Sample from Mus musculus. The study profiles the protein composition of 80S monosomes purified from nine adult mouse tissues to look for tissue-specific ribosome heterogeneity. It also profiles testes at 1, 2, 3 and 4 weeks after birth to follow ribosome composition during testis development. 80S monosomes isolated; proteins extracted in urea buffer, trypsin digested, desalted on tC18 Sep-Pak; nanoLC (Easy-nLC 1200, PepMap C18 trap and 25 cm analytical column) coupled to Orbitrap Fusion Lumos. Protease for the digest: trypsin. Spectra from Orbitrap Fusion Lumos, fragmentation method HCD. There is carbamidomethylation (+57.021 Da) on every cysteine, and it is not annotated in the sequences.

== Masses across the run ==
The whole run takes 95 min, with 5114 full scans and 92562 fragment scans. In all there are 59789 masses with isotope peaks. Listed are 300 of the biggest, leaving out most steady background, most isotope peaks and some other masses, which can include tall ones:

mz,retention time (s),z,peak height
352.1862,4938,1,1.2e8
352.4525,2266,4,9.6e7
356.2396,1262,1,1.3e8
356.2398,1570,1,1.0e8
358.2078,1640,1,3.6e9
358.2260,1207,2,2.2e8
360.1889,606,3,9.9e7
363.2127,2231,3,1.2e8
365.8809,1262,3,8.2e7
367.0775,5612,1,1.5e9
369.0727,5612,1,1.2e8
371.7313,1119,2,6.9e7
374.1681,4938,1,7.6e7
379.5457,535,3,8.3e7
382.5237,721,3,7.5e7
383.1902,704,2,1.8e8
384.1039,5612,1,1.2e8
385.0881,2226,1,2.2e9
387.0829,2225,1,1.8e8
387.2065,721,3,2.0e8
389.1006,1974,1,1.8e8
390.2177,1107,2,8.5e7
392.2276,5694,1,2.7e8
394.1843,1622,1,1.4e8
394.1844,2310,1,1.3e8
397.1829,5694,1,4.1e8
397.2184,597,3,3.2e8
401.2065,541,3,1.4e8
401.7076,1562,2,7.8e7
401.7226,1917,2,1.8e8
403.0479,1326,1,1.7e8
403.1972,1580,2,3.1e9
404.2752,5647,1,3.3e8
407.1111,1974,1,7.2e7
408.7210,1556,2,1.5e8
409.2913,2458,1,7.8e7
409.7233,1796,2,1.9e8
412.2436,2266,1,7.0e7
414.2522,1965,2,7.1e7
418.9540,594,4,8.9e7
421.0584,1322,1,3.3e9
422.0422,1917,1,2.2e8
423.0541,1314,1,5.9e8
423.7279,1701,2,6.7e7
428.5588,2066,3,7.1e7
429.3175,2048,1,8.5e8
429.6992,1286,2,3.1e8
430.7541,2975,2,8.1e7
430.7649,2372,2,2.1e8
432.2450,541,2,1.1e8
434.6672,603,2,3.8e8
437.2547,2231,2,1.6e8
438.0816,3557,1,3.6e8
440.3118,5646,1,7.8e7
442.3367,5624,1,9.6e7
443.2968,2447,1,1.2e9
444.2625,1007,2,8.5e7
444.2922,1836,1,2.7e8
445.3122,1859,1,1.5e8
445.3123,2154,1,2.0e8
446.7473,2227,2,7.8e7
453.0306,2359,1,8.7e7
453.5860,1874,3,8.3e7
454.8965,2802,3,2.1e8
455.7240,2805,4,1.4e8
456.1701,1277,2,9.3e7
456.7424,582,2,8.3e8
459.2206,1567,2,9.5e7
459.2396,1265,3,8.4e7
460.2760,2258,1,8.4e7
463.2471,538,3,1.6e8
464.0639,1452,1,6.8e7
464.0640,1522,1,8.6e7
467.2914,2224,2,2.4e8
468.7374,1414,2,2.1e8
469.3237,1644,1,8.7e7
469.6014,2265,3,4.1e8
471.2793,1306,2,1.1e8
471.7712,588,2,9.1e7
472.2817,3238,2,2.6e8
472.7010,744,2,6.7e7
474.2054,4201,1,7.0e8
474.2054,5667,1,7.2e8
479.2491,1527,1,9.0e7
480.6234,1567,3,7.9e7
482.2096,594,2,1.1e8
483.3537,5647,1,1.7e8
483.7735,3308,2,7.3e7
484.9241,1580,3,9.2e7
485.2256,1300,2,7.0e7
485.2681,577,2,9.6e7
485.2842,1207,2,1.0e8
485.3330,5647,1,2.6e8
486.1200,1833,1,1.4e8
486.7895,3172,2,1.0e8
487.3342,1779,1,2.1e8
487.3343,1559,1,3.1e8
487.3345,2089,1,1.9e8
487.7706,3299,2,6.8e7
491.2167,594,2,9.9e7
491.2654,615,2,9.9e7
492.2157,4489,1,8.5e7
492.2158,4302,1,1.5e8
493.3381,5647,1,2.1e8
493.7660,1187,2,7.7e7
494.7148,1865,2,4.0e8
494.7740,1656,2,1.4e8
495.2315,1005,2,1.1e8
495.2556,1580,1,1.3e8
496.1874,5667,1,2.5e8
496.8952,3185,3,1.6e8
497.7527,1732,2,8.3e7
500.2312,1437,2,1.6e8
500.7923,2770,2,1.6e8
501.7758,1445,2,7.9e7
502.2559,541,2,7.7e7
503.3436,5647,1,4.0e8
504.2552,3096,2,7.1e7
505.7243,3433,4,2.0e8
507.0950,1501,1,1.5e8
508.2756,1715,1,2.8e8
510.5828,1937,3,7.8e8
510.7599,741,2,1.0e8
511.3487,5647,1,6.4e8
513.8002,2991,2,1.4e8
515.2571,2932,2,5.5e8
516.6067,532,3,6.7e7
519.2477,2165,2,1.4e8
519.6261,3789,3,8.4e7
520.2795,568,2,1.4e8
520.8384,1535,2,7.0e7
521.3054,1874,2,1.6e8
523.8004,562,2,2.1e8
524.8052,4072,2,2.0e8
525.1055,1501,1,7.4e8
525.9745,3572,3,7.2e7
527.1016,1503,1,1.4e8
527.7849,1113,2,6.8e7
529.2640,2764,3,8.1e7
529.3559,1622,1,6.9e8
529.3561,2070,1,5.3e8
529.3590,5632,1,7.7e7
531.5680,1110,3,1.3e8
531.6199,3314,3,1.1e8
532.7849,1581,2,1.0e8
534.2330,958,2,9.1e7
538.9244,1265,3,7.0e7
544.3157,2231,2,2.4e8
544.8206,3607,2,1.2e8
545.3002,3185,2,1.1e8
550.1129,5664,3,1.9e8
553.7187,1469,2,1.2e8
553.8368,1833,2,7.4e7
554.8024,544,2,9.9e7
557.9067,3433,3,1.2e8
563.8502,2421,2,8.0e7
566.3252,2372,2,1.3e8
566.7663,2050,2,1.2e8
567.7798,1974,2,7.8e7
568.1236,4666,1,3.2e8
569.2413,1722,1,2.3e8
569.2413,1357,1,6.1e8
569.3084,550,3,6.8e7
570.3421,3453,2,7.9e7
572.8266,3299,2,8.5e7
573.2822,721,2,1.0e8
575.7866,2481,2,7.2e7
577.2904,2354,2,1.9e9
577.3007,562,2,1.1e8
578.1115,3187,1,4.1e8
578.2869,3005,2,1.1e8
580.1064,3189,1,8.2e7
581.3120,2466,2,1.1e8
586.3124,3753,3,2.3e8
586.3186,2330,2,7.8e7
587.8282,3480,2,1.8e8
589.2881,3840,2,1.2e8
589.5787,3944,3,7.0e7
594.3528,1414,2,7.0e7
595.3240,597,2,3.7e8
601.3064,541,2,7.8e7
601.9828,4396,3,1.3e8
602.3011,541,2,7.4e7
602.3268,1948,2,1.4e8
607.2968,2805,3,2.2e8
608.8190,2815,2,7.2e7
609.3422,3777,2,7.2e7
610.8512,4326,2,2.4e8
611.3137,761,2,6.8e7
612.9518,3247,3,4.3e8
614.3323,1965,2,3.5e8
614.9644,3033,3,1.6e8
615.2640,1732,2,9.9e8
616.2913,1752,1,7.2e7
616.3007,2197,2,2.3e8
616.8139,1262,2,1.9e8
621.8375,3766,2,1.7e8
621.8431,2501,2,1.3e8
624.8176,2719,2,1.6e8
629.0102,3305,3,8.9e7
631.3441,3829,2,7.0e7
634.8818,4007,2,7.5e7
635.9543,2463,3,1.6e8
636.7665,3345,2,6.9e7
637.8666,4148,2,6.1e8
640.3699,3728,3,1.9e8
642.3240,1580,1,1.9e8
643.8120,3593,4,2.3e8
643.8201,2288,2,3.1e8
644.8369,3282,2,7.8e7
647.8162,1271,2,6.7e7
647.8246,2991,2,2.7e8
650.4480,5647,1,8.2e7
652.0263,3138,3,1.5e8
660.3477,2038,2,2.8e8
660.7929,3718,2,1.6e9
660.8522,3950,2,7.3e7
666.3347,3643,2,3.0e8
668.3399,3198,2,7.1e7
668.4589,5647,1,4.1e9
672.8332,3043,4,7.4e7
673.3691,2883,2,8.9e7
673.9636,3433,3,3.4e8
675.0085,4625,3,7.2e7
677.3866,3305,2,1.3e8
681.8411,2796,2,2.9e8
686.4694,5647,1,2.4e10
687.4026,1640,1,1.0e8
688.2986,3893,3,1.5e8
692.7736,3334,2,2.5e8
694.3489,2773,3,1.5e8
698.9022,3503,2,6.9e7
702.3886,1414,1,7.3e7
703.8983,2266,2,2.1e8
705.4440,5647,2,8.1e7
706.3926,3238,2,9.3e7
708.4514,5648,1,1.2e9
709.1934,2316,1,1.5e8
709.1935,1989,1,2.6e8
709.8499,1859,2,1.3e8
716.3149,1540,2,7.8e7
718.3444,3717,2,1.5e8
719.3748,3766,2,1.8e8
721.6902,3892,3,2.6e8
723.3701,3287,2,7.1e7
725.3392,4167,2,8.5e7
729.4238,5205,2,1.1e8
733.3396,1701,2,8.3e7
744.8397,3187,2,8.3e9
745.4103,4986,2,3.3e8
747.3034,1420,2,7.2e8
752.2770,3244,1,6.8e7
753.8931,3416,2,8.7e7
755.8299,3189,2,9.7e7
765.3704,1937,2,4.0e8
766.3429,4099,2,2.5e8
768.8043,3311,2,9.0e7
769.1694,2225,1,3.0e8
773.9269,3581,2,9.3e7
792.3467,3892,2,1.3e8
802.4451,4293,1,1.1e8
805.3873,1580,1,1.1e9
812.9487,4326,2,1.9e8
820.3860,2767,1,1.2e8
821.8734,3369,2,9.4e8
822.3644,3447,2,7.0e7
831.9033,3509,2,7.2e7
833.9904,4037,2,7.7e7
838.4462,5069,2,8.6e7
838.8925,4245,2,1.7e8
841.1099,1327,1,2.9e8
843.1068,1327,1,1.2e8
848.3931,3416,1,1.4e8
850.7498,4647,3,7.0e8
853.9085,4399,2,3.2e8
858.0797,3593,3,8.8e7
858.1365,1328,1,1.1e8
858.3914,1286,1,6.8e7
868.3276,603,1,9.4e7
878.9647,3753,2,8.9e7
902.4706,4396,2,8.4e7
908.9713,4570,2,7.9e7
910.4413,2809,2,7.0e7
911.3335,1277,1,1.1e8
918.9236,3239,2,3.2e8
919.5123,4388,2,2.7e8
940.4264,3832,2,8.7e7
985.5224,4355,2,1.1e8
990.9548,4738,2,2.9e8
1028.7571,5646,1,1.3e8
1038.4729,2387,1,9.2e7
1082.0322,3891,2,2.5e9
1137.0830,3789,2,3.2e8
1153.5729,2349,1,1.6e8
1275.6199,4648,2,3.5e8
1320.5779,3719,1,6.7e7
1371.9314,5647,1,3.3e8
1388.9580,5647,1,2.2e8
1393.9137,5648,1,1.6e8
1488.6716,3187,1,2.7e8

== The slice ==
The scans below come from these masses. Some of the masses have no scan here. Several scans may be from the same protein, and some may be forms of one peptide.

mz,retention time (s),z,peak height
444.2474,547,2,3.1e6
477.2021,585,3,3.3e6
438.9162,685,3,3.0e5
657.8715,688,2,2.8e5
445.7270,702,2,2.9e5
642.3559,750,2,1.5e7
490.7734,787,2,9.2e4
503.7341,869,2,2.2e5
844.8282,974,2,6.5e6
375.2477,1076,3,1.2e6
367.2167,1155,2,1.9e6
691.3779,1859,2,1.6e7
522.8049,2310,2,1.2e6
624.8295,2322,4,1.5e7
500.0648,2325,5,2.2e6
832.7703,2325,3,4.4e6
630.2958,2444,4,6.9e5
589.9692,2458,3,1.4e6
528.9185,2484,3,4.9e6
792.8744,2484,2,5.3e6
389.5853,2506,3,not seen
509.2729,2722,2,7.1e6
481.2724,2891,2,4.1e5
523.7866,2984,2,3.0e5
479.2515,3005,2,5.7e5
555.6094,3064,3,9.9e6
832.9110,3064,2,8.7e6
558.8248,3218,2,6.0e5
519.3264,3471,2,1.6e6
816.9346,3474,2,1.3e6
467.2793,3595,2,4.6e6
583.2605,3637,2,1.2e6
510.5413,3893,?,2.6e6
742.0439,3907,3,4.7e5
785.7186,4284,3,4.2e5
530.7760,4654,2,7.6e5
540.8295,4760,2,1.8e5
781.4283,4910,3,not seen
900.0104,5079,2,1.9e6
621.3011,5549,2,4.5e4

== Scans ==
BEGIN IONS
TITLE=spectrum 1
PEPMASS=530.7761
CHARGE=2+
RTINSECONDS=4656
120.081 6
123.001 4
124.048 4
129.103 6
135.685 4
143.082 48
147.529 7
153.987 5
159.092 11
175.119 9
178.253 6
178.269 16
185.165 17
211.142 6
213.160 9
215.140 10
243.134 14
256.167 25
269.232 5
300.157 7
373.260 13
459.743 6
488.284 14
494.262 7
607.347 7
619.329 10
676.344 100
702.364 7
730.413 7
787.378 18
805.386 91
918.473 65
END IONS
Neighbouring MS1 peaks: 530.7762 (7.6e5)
Matched peaks: 676.344 = y6+ | 805.386 = y7+ | 918.473 = y8+ | 143.082 = b1+ | 256.167 = b2+ | 787.378 = b7+ | 488.284 = y4+ | 243.134 = int. LE | 373.260 = y3+ | 619.329 = y5+ | 215.140 = int. LE-CO | 175.119 = y1+ | 300.157 = int. LEG | 459.743 = y8++
Call: (carb)-VLEGMDVVR
Est. probability: 0.85

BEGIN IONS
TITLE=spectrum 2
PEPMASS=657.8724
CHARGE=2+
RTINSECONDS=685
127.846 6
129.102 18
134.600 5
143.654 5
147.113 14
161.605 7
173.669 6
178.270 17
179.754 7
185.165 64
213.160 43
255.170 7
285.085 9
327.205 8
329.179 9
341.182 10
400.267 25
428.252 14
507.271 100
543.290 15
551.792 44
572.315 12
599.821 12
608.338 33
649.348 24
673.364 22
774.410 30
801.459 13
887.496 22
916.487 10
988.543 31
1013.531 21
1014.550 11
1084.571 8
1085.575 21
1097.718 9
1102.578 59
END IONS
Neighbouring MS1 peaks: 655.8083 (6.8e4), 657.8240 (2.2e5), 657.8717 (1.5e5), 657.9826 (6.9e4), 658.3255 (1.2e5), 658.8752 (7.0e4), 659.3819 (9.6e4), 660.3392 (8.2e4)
Matched peaks: 185.165 = a2+ | 1102.578 = y9+ | 551.792 = y9++ | 213.160 = b2+ | 608.338 = y10++ | 988.543 = y8+ | 774.410 = y6+ | 887.496 = y7+ | 129.102 = y1-H2O+ | 543.290 = y9-NH3++ | 428.252 = b4+ | 147.113 = y1+ | 599.821 = y10-NH3++ | 327.205 = b3+ | 1084.571 = y9-H2O+
Call: VLNTLNQQEKK
Est. probability: 0.99

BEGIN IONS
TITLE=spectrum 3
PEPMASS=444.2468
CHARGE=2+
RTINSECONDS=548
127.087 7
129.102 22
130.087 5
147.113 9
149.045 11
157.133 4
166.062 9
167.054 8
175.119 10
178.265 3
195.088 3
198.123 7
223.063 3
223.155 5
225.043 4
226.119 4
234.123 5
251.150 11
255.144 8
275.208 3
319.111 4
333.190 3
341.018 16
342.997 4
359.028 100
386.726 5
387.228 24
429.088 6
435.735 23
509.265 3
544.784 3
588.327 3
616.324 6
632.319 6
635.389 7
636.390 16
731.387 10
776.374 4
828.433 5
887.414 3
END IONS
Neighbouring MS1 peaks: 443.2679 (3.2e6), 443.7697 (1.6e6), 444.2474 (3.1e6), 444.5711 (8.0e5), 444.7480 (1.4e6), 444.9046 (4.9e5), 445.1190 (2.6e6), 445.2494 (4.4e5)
Matched peaks: 435.735 = parent-NH3++ | 731.387 = y6+ | 175.119 = y1+ | 255.144 = y2-NH3+ | 632.319 = y5+ | 616.324 = b5+ | 588.327 = a5+
Call: RVLSCPR
Est. probability: 0.98

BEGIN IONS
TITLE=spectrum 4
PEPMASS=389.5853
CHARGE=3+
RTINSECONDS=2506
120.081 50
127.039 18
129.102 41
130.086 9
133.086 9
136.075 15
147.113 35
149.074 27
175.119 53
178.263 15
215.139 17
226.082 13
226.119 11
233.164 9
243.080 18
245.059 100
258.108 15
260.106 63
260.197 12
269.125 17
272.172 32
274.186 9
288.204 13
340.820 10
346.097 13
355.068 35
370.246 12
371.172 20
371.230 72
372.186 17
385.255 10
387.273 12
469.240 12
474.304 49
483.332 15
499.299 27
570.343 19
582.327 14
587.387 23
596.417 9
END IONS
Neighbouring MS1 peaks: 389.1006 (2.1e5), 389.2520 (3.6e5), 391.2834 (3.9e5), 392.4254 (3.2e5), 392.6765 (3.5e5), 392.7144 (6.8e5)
Matched peaks: 175.119 = y1+ | 120.081 = b2-H2O++ | 272.172 = y2+ | 499.299 = y4+ | 570.343 = y5+ | 483.332 = b4+ | 370.246 = b3+ | 385.255 = y3+ | 596.417 = b5+ | 233.164 = b4-H2O++
Call: KQLLLANIPR with an M+1 precursor
Est. probability: 0.99

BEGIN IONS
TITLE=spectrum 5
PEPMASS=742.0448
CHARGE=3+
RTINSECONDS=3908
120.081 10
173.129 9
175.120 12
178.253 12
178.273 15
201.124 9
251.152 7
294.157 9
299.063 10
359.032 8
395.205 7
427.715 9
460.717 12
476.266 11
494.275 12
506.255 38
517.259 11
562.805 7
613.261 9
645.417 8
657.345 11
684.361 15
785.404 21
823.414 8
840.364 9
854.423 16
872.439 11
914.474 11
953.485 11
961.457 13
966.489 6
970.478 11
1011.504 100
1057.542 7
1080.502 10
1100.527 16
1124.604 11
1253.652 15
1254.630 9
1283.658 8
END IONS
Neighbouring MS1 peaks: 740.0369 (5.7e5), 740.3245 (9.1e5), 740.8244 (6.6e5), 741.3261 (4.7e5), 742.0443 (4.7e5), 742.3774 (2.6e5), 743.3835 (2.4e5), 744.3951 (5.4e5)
Matched peaks: 1011.504 = y8+ | 506.255 = y8++ | 785.404 = b6+ | 1100.527 = b9+ | 854.423 = b7-H2O+ | 1253.652 = y10+ | 684.361 = y5+ | 494.275 = b4+ | 175.120 = y1+ | 953.485 = b8-H2O+ | 657.345 = b5+ | 1124.604 = y9+ | 476.266 = b4-H2O+ | 872.439 = b7+ | 173.129 = int. TV-CO | 427.715 = b7-H2O++ | 201.124 = int. TV | 294.157 = b2+ | 562.805 = y9++ | 395.205 = b3+
Call: (carb)-LHTVYQSVELPETHQMLR
Est. probability: 0.85

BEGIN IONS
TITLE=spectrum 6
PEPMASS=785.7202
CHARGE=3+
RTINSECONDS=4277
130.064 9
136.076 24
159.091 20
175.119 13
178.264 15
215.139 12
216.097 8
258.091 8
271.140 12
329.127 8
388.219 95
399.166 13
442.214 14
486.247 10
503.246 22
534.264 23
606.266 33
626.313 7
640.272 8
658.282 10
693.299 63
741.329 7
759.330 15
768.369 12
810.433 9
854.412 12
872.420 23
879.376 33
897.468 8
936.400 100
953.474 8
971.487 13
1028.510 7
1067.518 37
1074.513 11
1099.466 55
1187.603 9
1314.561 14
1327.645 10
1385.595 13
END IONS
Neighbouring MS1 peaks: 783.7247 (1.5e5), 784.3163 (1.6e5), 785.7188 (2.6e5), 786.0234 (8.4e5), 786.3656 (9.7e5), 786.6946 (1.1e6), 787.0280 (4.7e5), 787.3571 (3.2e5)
Matched peaks: 1067.518 = y10+ | 136.076 = imm(Y) | 534.264 = y10++ | 1327.645 = y12+ | 810.433 = y8+ | 897.468 = b10+ | 1028.510 = b11+ | 626.313 = y6+
Call: IVTVGSPAGDMPYPCLAAYGTSK
Est. probability: 0.60

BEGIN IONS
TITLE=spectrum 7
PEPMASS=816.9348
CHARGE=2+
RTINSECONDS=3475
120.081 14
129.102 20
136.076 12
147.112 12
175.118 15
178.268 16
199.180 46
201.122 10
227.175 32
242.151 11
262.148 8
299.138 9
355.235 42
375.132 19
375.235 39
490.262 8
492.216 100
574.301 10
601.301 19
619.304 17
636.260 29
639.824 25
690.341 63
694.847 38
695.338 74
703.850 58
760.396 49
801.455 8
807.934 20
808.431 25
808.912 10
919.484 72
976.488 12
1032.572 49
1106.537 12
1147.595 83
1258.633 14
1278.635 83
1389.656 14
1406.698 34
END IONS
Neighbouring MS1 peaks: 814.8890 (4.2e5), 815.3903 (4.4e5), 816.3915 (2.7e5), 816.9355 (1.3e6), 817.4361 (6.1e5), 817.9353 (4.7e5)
Matched peaks: 1147.595 = y10+ | 1278.635 = y11+ | 695.338 = y12-NH3++ | 919.484 = y8+ | 690.341 = y6+ | 703.850 = y12++ | 1032.572 = y9+ | 760.396 = y13++ | 199.180 = a2+ | 355.235 = b3+ | 375.235 = y3+ | 694.847 = y12-H2O++ | 1406.698 = y12+ | 227.175 = b2+ | 808.431 = parent-H2O++ 13C | 639.824 = y11++ | 807.934 = parent-H2O++ | 375.132 = int. QMD | 601.301 = b5+ | 619.304 = y5+ | 175.118 = y1+ | 1258.633 = b11+ | 1389.656 = y12-NH3+ | 242.151 = int. LQ | 574.301 = y10++ | 201.122 = int. IS | 490.262 = y4+ | 262.148 = y2+
Call: LLQMDLTKAEDISR
Est. probability: 0.99

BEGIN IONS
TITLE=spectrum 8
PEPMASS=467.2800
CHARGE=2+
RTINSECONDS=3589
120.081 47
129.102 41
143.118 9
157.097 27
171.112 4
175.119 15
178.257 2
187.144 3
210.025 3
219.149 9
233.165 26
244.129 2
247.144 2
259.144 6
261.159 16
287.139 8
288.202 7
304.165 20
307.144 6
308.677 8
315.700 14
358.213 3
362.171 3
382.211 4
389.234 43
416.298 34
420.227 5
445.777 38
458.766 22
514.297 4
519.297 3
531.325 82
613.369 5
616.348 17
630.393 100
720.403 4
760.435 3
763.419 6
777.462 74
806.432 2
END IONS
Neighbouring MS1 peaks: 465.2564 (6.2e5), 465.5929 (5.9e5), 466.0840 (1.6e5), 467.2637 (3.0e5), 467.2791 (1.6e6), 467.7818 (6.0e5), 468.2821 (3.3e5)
Matched peaks: 630.393 = y5+ | 531.325 = y4+ | 777.462 = y6+ | 120.081 = imm(F) | 389.234 = y6++ | 129.102 = a1+ | 416.298 = y3+ | 157.097 = b1+ | 458.766 = parent-NH3++ | 304.165 = b2+ | 175.119 = y1+ | 315.700 = y5++ | 219.149 = int. FV-CO | 288.202 = y2+ | 613.369 = y5-NH3+ | 514.297 = y4-NH3+ | 760.435 = y6-NH3+ | 362.171 = int. FVD | 247.144 = int. FV | 244.129 = int. DK
Call: (carb)-LFVDKIR
Est. probability: 0.65

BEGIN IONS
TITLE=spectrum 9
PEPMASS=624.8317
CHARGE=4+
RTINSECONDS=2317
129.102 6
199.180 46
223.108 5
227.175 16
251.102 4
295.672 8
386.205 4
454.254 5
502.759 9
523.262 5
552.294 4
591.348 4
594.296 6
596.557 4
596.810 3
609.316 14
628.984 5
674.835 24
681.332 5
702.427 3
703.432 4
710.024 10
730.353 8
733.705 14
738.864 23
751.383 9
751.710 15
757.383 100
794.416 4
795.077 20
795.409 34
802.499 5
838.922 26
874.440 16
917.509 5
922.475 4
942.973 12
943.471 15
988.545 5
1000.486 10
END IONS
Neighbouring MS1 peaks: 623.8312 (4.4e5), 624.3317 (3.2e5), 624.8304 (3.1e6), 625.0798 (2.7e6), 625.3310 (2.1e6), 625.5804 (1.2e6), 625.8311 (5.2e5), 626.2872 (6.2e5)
Matched peaks: 757.383 = y21+++ | 199.180 = a2+ | 795.409 = y14++ | 838.922 = y15++ | 674.835 = y12++ | 738.864 = y13++ | 795.077 = y22+++ | 227.175 = b2+ | 874.440 = y16++ | 943.471 = y17++ 13C | 609.316 = y11++ | 733.705 = y20+++ | 942.973 = y17++ | 1000.486 = y18++ | 710.024 = y19+++ | 502.759 = y9++ | 730.353 = y13-NH3++ | 295.672 = y5++ | 628.984 = y17+++ | 454.254 = b9++ | 552.294 = y10++ | 596.557 = y22++++ | 386.205 = int. AAKD | 596.810 = y22++++ 13C
Call: IIAAKDHASIQMNVAEVDRTTGR
Est. probability: 0.99

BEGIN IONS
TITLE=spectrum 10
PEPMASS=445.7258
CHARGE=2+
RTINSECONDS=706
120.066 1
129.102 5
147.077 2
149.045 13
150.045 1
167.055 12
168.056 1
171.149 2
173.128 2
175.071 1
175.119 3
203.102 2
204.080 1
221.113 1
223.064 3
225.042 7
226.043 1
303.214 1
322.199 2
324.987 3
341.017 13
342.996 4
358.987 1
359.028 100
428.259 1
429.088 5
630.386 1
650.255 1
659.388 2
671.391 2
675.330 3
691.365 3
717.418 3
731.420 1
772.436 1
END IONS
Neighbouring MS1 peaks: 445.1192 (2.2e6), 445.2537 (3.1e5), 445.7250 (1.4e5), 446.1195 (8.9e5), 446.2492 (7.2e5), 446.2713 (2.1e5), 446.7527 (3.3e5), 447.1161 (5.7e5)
Matched peaks: 175.119 = y1+ | 659.388 = y6+ | 204.080 = a2+
Call: CAALQATR
Est. probability: 0.90

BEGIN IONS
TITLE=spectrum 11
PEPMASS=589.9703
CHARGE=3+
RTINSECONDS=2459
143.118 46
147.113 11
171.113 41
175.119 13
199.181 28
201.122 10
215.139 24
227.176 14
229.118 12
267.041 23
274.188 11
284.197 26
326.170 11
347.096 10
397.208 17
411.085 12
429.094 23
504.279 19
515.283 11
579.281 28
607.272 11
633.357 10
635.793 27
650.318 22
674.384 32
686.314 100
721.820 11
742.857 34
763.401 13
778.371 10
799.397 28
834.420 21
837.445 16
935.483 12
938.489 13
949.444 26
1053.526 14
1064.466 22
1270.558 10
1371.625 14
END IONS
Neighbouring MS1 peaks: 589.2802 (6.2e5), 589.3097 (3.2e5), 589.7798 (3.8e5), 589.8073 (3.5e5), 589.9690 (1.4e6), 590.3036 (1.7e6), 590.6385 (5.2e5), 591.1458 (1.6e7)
Matched peaks: 686.314 = y13++ | 143.118 = a2+ | 171.113 = b2+ | 742.857 = y14++ | 799.397 = y15++ | 199.181 = int. LI-CO | 635.793 = y12++ | 284.197 = b3+ | 215.139 = int. IT | 837.445 = y8+ | 1053.526 = y10+ | 1371.625 = y13+ | 227.176 = int. LI | 938.489 = y9+ | 763.401 = y7-NH3+ | 147.113 = y1+ | 633.357 = y6+ | 201.122 = y2-NH3+
Call: AVLITGCDTGFGKETAK
Est. probability: 0.99
Apparently also in the isolation window: LDDCGLTEVR, charge 2, m/z 589.28; its peaks: 175.119 = y1+ | 229.118 = b2+ | 274.188 = y2+ | 504.279 = y4+ | 674.384 = y6+ | 949.444 = y8+ | 1064.466 = y9+

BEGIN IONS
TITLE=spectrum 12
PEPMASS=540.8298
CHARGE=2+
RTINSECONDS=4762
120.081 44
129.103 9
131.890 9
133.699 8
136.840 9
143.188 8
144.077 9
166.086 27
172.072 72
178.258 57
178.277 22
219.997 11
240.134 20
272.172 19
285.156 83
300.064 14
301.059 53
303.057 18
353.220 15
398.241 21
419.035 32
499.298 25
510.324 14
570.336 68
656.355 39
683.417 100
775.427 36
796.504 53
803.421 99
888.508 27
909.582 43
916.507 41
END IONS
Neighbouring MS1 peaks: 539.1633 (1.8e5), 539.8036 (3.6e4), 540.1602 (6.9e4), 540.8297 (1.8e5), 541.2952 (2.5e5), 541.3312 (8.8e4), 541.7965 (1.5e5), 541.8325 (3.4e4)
Matched peaks: 683.417 = y6+ | 285.156 = b2+ | 172.072 = b1+ | 570.336 = y5+ | 796.504 = y7+ | 909.582 = y8+ | 499.298 = y4+ | 398.241 = b3+ | 272.172 = y2+ | 144.077 = a1+
Call: (carb)-QLLLANIPR
Est. probability: 0.90

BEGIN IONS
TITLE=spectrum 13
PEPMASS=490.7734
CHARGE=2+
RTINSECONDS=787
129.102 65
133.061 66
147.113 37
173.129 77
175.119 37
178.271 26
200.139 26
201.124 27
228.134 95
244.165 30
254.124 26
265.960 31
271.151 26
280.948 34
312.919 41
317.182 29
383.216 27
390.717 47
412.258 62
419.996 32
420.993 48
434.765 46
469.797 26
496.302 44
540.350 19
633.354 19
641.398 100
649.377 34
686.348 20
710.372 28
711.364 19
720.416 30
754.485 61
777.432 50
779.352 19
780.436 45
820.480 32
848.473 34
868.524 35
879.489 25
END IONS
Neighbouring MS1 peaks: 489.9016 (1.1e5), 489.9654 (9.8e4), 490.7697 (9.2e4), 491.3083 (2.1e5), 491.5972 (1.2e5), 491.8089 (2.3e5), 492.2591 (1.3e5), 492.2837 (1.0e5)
Matched peaks: 173.129 = a2+ | 390.717 = y6++ | 780.436 = y6+ | 496.302 = y4+ | 175.119 = y1+ | 317.182 = y5++ | 383.216 = y3+ | 201.124 = b2+ | 879.489 = y7+ | 633.354 = y5+
Call: TVFHLAHR
Est. probability: 0.99

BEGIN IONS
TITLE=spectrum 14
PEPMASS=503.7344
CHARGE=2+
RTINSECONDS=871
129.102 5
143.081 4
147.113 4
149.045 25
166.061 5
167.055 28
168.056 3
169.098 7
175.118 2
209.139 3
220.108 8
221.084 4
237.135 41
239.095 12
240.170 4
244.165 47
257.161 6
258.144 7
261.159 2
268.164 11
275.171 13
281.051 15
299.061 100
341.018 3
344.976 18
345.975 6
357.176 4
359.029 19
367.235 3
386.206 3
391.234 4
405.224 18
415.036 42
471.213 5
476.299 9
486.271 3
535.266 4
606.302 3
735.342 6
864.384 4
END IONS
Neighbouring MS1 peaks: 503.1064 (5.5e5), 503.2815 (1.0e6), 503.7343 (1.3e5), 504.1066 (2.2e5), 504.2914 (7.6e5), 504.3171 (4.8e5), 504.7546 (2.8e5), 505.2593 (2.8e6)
Matched peaks: 735.342 = y6+ | 143.081 = b2+ | 864.384 = y7+ | 535.266 = y4+ | 606.302 = y5+ | 175.118 = y1+
Call: AAEEACSLR
Est. probability: 0.90

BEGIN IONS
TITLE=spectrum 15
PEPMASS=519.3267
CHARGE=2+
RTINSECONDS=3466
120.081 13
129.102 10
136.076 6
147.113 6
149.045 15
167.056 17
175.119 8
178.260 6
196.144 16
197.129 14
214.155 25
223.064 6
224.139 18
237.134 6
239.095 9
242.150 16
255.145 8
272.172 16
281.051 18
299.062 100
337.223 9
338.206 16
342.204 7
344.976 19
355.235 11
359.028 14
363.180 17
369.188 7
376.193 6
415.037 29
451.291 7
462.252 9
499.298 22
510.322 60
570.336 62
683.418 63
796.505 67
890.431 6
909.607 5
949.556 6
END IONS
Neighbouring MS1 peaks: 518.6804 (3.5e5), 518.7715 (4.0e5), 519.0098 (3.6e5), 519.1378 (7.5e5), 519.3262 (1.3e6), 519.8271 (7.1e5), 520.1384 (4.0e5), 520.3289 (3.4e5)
Against scan 12, this peptide measures about 43.01 Da lighter. The peaks in common include scan 12's y2+, y4+, y5+, y6+ and y7+. Shifted by that mass: scan 12's b2+ to 242.150, b3+ to 355.235.
Matched peaks: 796.505 = y7+ | 683.418 = y6+ | 570.336 = y5+ | 510.322 = parent-H2O++ | 214.155 = a2+ | 499.298 = y4+ | 224.139 = b2-H2O+ | 272.172 = y2+ | 242.150 = b2+ | 338.206 = b3-NH3+ | 355.235 = b3+ | 337.223 = b3-H2O+ | 175.119 = y1+ | 255.145 = y2-NH3+ | 451.291 = b4-NH3+
Call: QLLLANIPR
Est. probability: 0.99

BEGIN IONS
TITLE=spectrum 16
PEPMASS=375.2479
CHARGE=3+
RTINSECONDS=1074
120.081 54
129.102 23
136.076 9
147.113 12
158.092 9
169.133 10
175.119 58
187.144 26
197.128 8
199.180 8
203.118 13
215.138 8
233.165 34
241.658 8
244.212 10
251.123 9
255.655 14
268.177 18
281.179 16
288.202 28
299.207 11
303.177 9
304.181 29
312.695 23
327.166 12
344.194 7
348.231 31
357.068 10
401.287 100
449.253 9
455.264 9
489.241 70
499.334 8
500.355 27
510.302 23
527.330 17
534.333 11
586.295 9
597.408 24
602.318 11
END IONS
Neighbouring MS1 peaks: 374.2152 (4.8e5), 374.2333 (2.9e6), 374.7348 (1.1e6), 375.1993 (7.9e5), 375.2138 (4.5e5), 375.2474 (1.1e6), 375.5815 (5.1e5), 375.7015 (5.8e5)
Matched peaks: 401.287 = y3+ | 175.119 = y1+ | 304.181 = b5-NH3++ | 288.202 = y2+ | 500.355 = y4+ | 597.408 = y5+ | 510.302 = b4-NH3+ | 312.695 = b5++ | 268.177 = b2-NH3+ | 527.330 = b4+ | 255.655 = b4-NH3++ | 299.207 = y5++ | 169.133 = int. PV-CO | 158.092 = y1-NH3+ | 499.334 = a4+ | 197.128 = int. PV
Call: KRIEPVLIR
Est. probability: 0.99

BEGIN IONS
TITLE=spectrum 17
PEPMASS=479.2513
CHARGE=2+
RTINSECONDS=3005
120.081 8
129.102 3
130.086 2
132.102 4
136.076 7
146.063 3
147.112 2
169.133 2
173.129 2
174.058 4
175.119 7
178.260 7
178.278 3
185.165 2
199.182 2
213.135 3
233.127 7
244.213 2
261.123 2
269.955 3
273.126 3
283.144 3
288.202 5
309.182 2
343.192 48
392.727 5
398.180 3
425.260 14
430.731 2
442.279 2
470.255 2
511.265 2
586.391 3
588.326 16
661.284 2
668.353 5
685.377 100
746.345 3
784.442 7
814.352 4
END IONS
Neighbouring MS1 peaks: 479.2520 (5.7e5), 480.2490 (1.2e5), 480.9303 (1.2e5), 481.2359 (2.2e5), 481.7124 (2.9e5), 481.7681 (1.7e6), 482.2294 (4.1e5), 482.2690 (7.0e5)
Matched peaks: 685.377 = y5+ | 343.192 = y5++ | 588.326 = y4+ | 425.260 = y3+ | 136.076 = imm(Y) | 175.119 = y1+ | 233.127 = int. PY-CO | 784.442 = y6+ | 392.727 = y6++ | 668.353 = y5-NH3+ | 288.202 = y2+ | 174.058 = b1+ | 398.180 = int. PYH | 273.126 = b2+ | 146.063 = a1+ | 261.123 = int. PY | 511.265 = int. PYHI
Call: (ac)-MVPYHIR
Est. probability: 0.99

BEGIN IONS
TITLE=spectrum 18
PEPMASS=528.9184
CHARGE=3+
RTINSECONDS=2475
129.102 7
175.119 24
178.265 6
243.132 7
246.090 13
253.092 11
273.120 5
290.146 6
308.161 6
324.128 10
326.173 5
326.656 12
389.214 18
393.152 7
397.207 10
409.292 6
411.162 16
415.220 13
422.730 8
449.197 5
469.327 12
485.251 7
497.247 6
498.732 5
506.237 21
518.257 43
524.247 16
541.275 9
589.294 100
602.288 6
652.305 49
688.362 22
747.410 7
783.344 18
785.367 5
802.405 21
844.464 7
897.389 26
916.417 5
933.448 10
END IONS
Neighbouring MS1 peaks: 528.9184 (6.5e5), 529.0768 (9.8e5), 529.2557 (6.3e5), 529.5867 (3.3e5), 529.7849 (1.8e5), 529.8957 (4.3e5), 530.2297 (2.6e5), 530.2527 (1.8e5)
Matched peaks: 589.294 = y5+ | 652.305 = b6+ | 518.257 = y4+ | 897.389 = b8+ | 175.119 = y1+ | 688.362 = y6+ | 802.405 = y7+ | 506.237 = b5-H2O+ | 783.344 = b7+ | 389.214 = y3+ | 411.162 = b4+ | 524.247 = b5+ | 246.090 = int. MN | 326.656 = b6++ | 253.092 = b2+ | 933.448 = y8+ | 324.128 = b3+ | 393.152 = b4-H2O+ | 290.146 = y2+ | 916.417 = y8-NH3+ | 449.197 = b8++ | 498.732 = b9++ | 273.120 = y2-NH3+
Call: DHASIQMNVAEVDR
Est. probability: 0.99

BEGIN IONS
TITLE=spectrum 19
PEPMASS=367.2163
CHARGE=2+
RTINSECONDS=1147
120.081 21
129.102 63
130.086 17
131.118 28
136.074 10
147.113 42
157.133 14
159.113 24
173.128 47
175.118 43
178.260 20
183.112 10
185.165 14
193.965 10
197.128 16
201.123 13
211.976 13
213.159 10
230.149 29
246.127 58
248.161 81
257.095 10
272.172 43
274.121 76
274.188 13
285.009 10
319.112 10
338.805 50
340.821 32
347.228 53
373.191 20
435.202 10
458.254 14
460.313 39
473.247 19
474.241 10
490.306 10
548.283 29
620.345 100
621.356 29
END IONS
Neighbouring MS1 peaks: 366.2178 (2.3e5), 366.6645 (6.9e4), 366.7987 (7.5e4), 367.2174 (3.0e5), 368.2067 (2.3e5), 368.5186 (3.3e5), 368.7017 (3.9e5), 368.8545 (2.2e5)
Matched peaks: -
Call: not identified

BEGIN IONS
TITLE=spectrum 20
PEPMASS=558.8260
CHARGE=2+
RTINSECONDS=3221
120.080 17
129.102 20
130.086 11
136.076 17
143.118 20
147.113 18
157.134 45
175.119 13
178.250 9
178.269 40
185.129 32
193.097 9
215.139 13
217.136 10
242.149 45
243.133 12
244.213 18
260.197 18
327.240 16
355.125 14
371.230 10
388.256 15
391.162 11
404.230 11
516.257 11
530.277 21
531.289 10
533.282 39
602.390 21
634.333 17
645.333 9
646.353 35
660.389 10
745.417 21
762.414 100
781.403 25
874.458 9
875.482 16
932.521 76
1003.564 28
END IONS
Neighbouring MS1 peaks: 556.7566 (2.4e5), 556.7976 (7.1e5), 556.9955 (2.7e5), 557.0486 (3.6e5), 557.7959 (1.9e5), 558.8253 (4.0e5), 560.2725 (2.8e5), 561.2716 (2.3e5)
Matched peaks: 762.414 = y6+ | 932.521 = y8+ | 157.134 = a2+ | 242.149 = b3+ | 185.129 = b2+ | 1003.564 = y9+ | 602.390 = y5+ | 129.102 = y1-H2O+ | 147.113 = y1+ | 260.197 = y2+ | 388.256 = y3+ | 215.139 = int. TI | 130.086 = y1-NH3+ | 371.230 = y3-NH3+
Call: LAGICTIQLK
Est. probability: 0.99

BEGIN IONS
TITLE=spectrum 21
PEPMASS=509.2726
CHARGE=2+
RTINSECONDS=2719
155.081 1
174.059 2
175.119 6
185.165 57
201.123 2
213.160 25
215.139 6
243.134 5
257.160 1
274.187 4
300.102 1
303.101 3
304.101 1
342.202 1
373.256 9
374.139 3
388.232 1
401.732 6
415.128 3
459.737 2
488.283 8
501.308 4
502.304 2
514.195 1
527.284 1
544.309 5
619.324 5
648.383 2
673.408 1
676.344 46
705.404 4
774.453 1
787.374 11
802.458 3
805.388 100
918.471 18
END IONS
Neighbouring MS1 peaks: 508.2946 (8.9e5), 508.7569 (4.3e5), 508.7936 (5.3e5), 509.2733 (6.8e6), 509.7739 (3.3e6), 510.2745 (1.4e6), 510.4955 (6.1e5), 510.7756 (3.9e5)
Against scan 1, this peptide measures about 43.01 Da lighter. The peaks in common include that scan's y1+, y3+, y4+, y5+, y6+, y7+, y8+ and y8++. Shifted by that mass: scan 1's b2+ to 213.160.
Matched peaks: 805.388 = y7+ | 185.165 = a2+ | 676.344 = y6+ | 213.160 = b2+ | 918.471 = y8+ | 787.374 = y7-H2O+ | 373.256 = y3+ | 488.283 = y4+ | 215.139 = int. LE-CO | 175.119 = y1+ | 243.134 = int. LE | 619.324 = y5+ | 274.187 = y2+ | 459.737 = y8++ | 342.202 = b3+ | 257.160 = y2-NH3+
Call: VLEGMDVVR
Est. probability: 0.99
Apparently also in the isolation window: DTPGFIVNR, charge 2, m/z 509.77; its peaks: 388.232 = y3+ | 648.383 = y5+ | 705.404 = y6+ | 802.458 = y7+

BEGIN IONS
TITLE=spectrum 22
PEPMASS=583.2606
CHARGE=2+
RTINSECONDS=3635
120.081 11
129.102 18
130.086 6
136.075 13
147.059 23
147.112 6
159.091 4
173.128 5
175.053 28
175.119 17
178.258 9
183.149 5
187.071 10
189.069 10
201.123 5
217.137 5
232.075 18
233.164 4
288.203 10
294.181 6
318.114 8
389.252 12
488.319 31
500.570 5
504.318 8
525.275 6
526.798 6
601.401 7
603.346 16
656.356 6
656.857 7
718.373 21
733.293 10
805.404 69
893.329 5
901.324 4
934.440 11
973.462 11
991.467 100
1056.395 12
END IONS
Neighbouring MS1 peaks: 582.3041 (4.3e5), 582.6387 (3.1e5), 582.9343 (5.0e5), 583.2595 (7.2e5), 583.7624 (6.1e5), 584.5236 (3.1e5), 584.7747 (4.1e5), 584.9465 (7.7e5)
Matched peaks: 991.467 = y9+ | 805.404 = y7+ | 488.319 = y4+ | 175.053 = b1+ | 147.059 = a1+ | 718.373 = y6+ | 232.075 = b2+ | 175.119 = y1+ | 603.346 = y5+ | 934.440 = y8+ | 973.462 = y9-H2O+ | 187.071 = int. GE | 288.203 = y2+ | 201.123 = int. SI | 173.128 = int. SI-CO
Call: (carb)-MGESDDSILR
Est. probability: 0.90

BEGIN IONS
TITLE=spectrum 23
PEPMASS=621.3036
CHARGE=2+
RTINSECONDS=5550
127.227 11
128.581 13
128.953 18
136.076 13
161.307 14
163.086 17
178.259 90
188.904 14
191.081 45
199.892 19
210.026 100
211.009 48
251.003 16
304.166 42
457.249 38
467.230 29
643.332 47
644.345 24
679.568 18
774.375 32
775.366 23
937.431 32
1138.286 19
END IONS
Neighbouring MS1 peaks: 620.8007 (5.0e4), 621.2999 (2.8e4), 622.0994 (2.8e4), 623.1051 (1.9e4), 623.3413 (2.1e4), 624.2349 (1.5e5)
Matched peaks: -
Call: unknown

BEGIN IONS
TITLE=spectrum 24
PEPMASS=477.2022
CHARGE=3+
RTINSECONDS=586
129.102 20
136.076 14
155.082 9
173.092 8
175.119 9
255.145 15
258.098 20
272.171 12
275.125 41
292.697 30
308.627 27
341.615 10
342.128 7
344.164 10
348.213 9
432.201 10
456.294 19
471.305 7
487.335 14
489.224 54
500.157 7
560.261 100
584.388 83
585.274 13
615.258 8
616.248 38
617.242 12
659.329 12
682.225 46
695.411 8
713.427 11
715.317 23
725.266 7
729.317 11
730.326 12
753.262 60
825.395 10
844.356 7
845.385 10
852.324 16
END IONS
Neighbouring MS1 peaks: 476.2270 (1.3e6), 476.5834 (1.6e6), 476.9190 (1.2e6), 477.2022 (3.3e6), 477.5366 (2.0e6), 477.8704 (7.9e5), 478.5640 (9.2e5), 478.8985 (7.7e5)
Matched peaks: 560.261 = y5+ | 753.262 = b7-H2O+ | 489.224 = y4+ | 682.225 = b6-H2O+ | 852.324 = b8-H2O+ | 255.145 = y2-NH3+ | 272.171 = y2+ | 659.329 = y6+ | 845.385 = y8+ | 341.615 = b6-H2O++ | 432.201 = y3+ | 175.119 = y1+ | 173.092 = a2+ | 615.258 = y11++ | 500.157 = int. SCHD
Call: EASCHDAVAGCPR
Est. probability: 0.99
Apparently also in the isolation window: HHPEDVEPALRK, charge 3, m/z 476.58; its peaks: 275.125 = b2+ | 487.335 = y4+ | 584.388 = y5+ | 616.248 = b5+ | 713.427 = y6+ | 715.317 = b6+ | 844.356 = b7+

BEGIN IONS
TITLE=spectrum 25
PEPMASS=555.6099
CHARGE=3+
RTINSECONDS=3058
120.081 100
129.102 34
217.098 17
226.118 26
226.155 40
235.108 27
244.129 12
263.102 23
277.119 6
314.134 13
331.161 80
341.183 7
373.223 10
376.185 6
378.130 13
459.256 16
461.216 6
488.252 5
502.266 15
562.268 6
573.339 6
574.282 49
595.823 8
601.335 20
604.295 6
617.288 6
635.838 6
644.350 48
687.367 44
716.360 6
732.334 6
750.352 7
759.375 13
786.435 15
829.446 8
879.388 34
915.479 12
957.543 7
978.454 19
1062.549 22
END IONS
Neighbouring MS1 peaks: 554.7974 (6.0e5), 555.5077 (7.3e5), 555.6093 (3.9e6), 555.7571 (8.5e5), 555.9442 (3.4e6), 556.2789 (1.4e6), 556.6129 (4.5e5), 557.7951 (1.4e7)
Matched peaks: 120.081 = imm(F) | 331.161 = y3+ | 574.282 = y5+ | 644.350 = y11++ | 687.367 = y6+ | 226.155 = int. PK | 879.388 = b7+ | 235.108 = a2+ | 226.118 = int. PQ | 263.102 = b2+ | 1062.549 = y9+ | 601.335 = int. PKFEV | 978.454 = b8+ | 459.256 = y4+ | 502.266 = int. PKFE | 786.435 = y7+ | 314.134 = y3-NH3+ | 378.130 = b3+ | 759.375 = y13++ | 915.479 = y8+ | 244.129 = int. DK | 373.223 = int. PKF | 595.823 = y10++ | 750.352 = b6+ | 341.183 = int. DPK | 376.185 = int. FEV | 732.334 = b6-H2O+ | 635.838 = y11-NH3++ | 716.360 = b12++ | 277.119 = int. FE | 488.252 = int. DPKF
Call: FDDPKFEVIDKPQS
Est. probability: 0.99

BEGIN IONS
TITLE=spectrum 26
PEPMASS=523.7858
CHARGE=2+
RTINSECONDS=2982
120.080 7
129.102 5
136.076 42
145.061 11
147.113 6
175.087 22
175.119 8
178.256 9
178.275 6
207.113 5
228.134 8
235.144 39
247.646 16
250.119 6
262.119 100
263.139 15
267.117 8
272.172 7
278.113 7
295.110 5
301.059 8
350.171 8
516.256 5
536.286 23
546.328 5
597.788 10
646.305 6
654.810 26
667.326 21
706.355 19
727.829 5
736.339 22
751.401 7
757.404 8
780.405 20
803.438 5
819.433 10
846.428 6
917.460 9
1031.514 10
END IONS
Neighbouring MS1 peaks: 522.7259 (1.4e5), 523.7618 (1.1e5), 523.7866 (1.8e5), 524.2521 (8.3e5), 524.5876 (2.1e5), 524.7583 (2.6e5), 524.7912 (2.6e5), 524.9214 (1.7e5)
Matched peaks: 706.355 = y6+ | 819.433 = y7+ | 228.134 = b3+ | 147.113 = y1+ | 129.102 = y1-H2O+ | 546.328 = y5+
Call: GGLLCTLQGK
Est. probability: 0.90

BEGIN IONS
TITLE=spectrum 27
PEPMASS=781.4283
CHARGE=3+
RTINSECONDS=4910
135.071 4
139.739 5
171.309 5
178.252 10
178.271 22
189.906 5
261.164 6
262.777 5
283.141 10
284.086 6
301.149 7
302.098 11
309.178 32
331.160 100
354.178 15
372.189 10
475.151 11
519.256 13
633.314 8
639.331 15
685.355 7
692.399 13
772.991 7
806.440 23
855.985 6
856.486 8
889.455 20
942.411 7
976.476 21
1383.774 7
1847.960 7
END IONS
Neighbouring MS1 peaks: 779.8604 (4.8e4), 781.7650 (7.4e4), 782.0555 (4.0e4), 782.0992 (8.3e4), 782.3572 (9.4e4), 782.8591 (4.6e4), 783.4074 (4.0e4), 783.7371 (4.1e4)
Matched peaks: 806.440 = y15++ | 354.178 = b4-H2O+ | 519.256 = b5+ | 692.399 = y13++ | 283.141 = b3-H2O+ | 372.189 = b4+ | 856.486 = y16++ 13C | 1383.774 = y13+ | 301.149 = b3+ | 855.985 = y16++
Call: (carb)-GISAFLVPMPTPGLTLGKKEDK
Est. probability: 0.40

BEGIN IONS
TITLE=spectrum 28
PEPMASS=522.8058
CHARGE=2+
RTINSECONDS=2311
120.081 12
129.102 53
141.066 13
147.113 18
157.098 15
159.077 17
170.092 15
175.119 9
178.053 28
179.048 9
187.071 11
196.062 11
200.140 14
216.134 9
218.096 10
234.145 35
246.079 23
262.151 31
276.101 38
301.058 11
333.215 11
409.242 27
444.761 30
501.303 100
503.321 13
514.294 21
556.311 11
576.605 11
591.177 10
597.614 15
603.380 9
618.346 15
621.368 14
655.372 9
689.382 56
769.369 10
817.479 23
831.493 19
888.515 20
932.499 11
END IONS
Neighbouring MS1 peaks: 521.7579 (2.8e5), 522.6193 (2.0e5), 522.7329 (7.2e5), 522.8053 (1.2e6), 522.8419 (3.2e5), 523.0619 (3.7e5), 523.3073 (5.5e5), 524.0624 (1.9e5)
Matched peaks: 689.382 = y7+ | 129.102 = a1+ | 234.145 = y2+ | 444.761 = y9++ | 409.242 = y8++ | 817.479 = y8+ | 514.294 = parent-NH3++ | 888.515 = y9+ | 147.113 = y1+ | 159.077 = int. AD-CO | 618.346 = y6+ | 157.098 = b1+ | 200.140 = a2+ | 503.321 = y5+ | 333.215 = y3+ | 187.071 = int. AD | 216.134 = y2-H2O+
Call: (carb)-LAKADGIVSK
Est. probability: 0.90

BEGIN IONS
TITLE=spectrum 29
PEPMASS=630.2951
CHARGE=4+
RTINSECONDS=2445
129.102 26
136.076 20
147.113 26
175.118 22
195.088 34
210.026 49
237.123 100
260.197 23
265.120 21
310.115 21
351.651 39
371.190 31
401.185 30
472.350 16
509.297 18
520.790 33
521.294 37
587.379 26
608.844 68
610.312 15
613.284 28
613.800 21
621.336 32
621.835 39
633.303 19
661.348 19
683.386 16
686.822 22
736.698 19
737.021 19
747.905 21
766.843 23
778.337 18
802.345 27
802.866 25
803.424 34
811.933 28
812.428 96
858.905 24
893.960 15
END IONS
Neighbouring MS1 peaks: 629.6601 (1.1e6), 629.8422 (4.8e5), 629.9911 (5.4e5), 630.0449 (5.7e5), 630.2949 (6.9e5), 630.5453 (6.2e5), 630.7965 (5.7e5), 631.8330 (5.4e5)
Matched peaks: -
Call: no confident match

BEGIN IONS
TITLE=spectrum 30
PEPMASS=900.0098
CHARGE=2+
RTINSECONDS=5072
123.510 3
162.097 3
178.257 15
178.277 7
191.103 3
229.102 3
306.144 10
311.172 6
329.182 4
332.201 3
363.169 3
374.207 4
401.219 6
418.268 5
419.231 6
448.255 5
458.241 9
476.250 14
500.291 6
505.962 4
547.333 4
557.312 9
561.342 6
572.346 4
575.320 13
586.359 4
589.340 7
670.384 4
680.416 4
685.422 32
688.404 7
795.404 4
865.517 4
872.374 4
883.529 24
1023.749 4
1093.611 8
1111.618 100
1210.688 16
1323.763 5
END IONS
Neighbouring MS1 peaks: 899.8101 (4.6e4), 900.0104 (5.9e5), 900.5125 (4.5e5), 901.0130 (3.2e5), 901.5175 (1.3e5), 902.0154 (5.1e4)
Matched peaks: 1111.618 = y11+ | 685.422 = y7+ | 883.529 = y9+ | 1210.688 = y12+ | 476.250 = b5+ | 306.144 = int. SAF | 458.241 = b5-H2O+ | 1093.611 = y11-H2O+ | 589.340 = b6+ | 688.404 = b7+ | 561.342 = a6+ | 311.172 = b4-H2O+ | 419.231 = int. ISAF | 448.255 = a5+ | 418.268 = y4+ | 1323.763 = y13+ | 865.517 = y9-H2O+ | 670.384 = b7-H2O+ | 329.182 = b4+ | 229.102 = int. PM
Call: GISAFLVPMPTPGLTLGK
Est. probability: 0.90

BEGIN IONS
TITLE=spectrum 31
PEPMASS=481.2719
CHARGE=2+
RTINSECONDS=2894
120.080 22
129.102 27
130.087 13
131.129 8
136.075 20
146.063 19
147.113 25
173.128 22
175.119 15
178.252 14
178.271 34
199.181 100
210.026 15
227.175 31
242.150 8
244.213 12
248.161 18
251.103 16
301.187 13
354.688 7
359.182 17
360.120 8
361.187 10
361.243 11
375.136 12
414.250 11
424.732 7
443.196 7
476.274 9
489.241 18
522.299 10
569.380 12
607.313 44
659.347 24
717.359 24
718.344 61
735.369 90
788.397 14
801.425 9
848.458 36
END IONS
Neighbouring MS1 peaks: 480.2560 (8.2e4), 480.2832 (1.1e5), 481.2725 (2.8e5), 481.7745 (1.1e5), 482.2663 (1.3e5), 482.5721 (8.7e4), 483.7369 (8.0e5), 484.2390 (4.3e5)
Against scan 7, this peptide measures about 671.33 Da lighter. The peaks in common include scan 7's b2+. Shifted by that mass: that scan's y8+ to 248.161 (y2+ here), y9+ to 361.243 (y3+ here), y10+ to 476.274 (y4+ here), y11+ to 607.313 (y5+ here), y12+ to 735.369 (y6+ here).
Matched peaks: 199.181 = a2+ | 735.369 = y6+ | 718.344 = y6-NH3+ | 607.313 = y5+ | 848.458 = y7+ | 227.175 = b2+ | 129.102 = y1-H2O+ | 147.113 = y1+ | 717.359 = y6-H2O+ | 248.161 = y2+ | 359.182 = y6-H2O++ | 130.087 = y1-NH3+ | 375.136 = int. QMD | 361.243 = y3+ | 476.274 = y4+ | 242.150 = int. LQ | 424.732 = y7++
Call: LLQMDLTK
Est. probability: 0.99

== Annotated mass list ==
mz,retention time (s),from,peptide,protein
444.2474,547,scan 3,RVLSCPR,Mtarc2 (or a close relative)
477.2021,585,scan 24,EASCHDAVAGCPR,Spink1
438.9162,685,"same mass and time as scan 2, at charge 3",VLNTLNQQEKK,Gbf1
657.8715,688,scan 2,VLNTLNQQEKK,Gbf1
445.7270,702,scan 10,CAALQATR,Clec14a
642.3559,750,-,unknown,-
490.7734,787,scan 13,TVFHLAHR,Gbf1
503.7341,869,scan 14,AAEEACSLR,Clec14a
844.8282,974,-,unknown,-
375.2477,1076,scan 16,KRIEPVLIR,Spink1
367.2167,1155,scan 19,unknown,-
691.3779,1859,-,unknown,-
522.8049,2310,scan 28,(carb)-LAKADGIVSK,Rps21
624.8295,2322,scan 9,IIAAKDHASIQMNVAEVDRTTGR,Rps21
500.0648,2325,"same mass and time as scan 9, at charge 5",IIAAKDHASIQMNVAEVDRTTGR,Rps21
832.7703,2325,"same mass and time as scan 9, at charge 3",IIAAKDHASIQMNVAEVDRTTGR,Rps21
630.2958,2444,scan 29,unknown,-
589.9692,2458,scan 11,AVLITGCDTGFGKETAK,Hsd11b2
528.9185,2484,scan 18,DHASIQMNVAEVDR,Rps21
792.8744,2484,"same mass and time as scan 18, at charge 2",DHASIQMNVAEVDR,Rps21
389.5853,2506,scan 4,KQLLLANIPR with an M+1 precursor,Hsd11b2
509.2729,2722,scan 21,VLEGMDVVR,Ppib
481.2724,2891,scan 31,LLQMDLTK,Hsd11b2
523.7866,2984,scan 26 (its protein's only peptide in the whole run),GGLLCTLQGK,Gpaa1 (rests on one peptide)
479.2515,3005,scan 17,(ac)-MVPYHIR,Nat8f1 (or a close relative)
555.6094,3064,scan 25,FDDPKFEVIDKPQS,Atp5pf
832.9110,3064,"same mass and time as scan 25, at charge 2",FDDPKFEVIDKPQS,Atp5pf
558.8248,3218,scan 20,LAGICTIQLK,Nat8f1
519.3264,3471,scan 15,QLLLANIPR,Hsd11b2
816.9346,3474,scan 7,LLQMDLTKAEDISR,Hsd11b2
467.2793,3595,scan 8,(carb)-LFVDKIR (uncertain),"Atp5pf, if the peptide is right"
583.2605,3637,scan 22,(carb)-MGESDDSILR,Rps21
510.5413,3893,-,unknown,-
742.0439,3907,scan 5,(carb)-LHTVYQSVELPETHQMLR,Acads
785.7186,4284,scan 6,IVTVGSPAGDMPYPCLAAYGTSK (uncertain),"Hsd11b2, if the peptide is right"
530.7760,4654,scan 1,(carb)-VLEGMDVVR,Ppib
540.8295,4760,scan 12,(carb)-QLLLANIPR,Hsd11b2
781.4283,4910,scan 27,(carb)-GISAFLVPMPTPGLTLGKKEDK (only a guess),"Acads, if the peptide is right"
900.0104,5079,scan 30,GISAFLVPMPTPGLTLGK,Acads
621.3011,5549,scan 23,unknown,-

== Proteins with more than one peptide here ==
- Scans 2 and 13: 2 peptides of Golgi-specific brefeldin A-resistance guanine nucleotide exchange factor 1 (Gbf1, Q6DFZ1). These scans cover residues 596-606 and 1011-1018 of its 1861 residues.
- Scans 4, 7, 11, 12, 15 and 31: 5 peptides of 11-beta-hydroxysteroid dehydrogenase type 2 (Hsd11b2, P51661). These scans cover residues 84-100, 134-147 and 280-289 of its 386 residues. Scan 6 may belong here too.
- Scans 5 and 30: 2 peptides of Short-chain specific acyl-CoA dehydrogenase, mitochondrial (Acads, Q07417). These scans cover residues 25-42 and 209-226 of its 412 residues. Scan 27 may belong here too.
- Scans 9, 18, 22 and 28: 4 peptides of Small ribosomal subunit protein eS21 (Rps21, Q9CQR2). These scans cover residues 23-45 and 62-81 of its 83 residues.
- Scans 10 and 14: 2 peptides of C-type lectin domain family 14 member A (Clec14a, Q8VCP9). These scans cover residues 49-57 and 143-150 of its 459 residues.
- Scans 16 and 24: 2 peptides of Serine protease inhibitor Kazal-type 1 (Spink1, P09036). These scans cover residues 30-42 and 67-75 of its 80 residues.
- Scans 17 and 20: 2 peptides of N-acetyltransferase 8F1 (Nat8f1, Q9JIZ0). These scans cover residues 1-7 and 207-216 of its 222 residues. 1 of the peptides could also come from a close relative.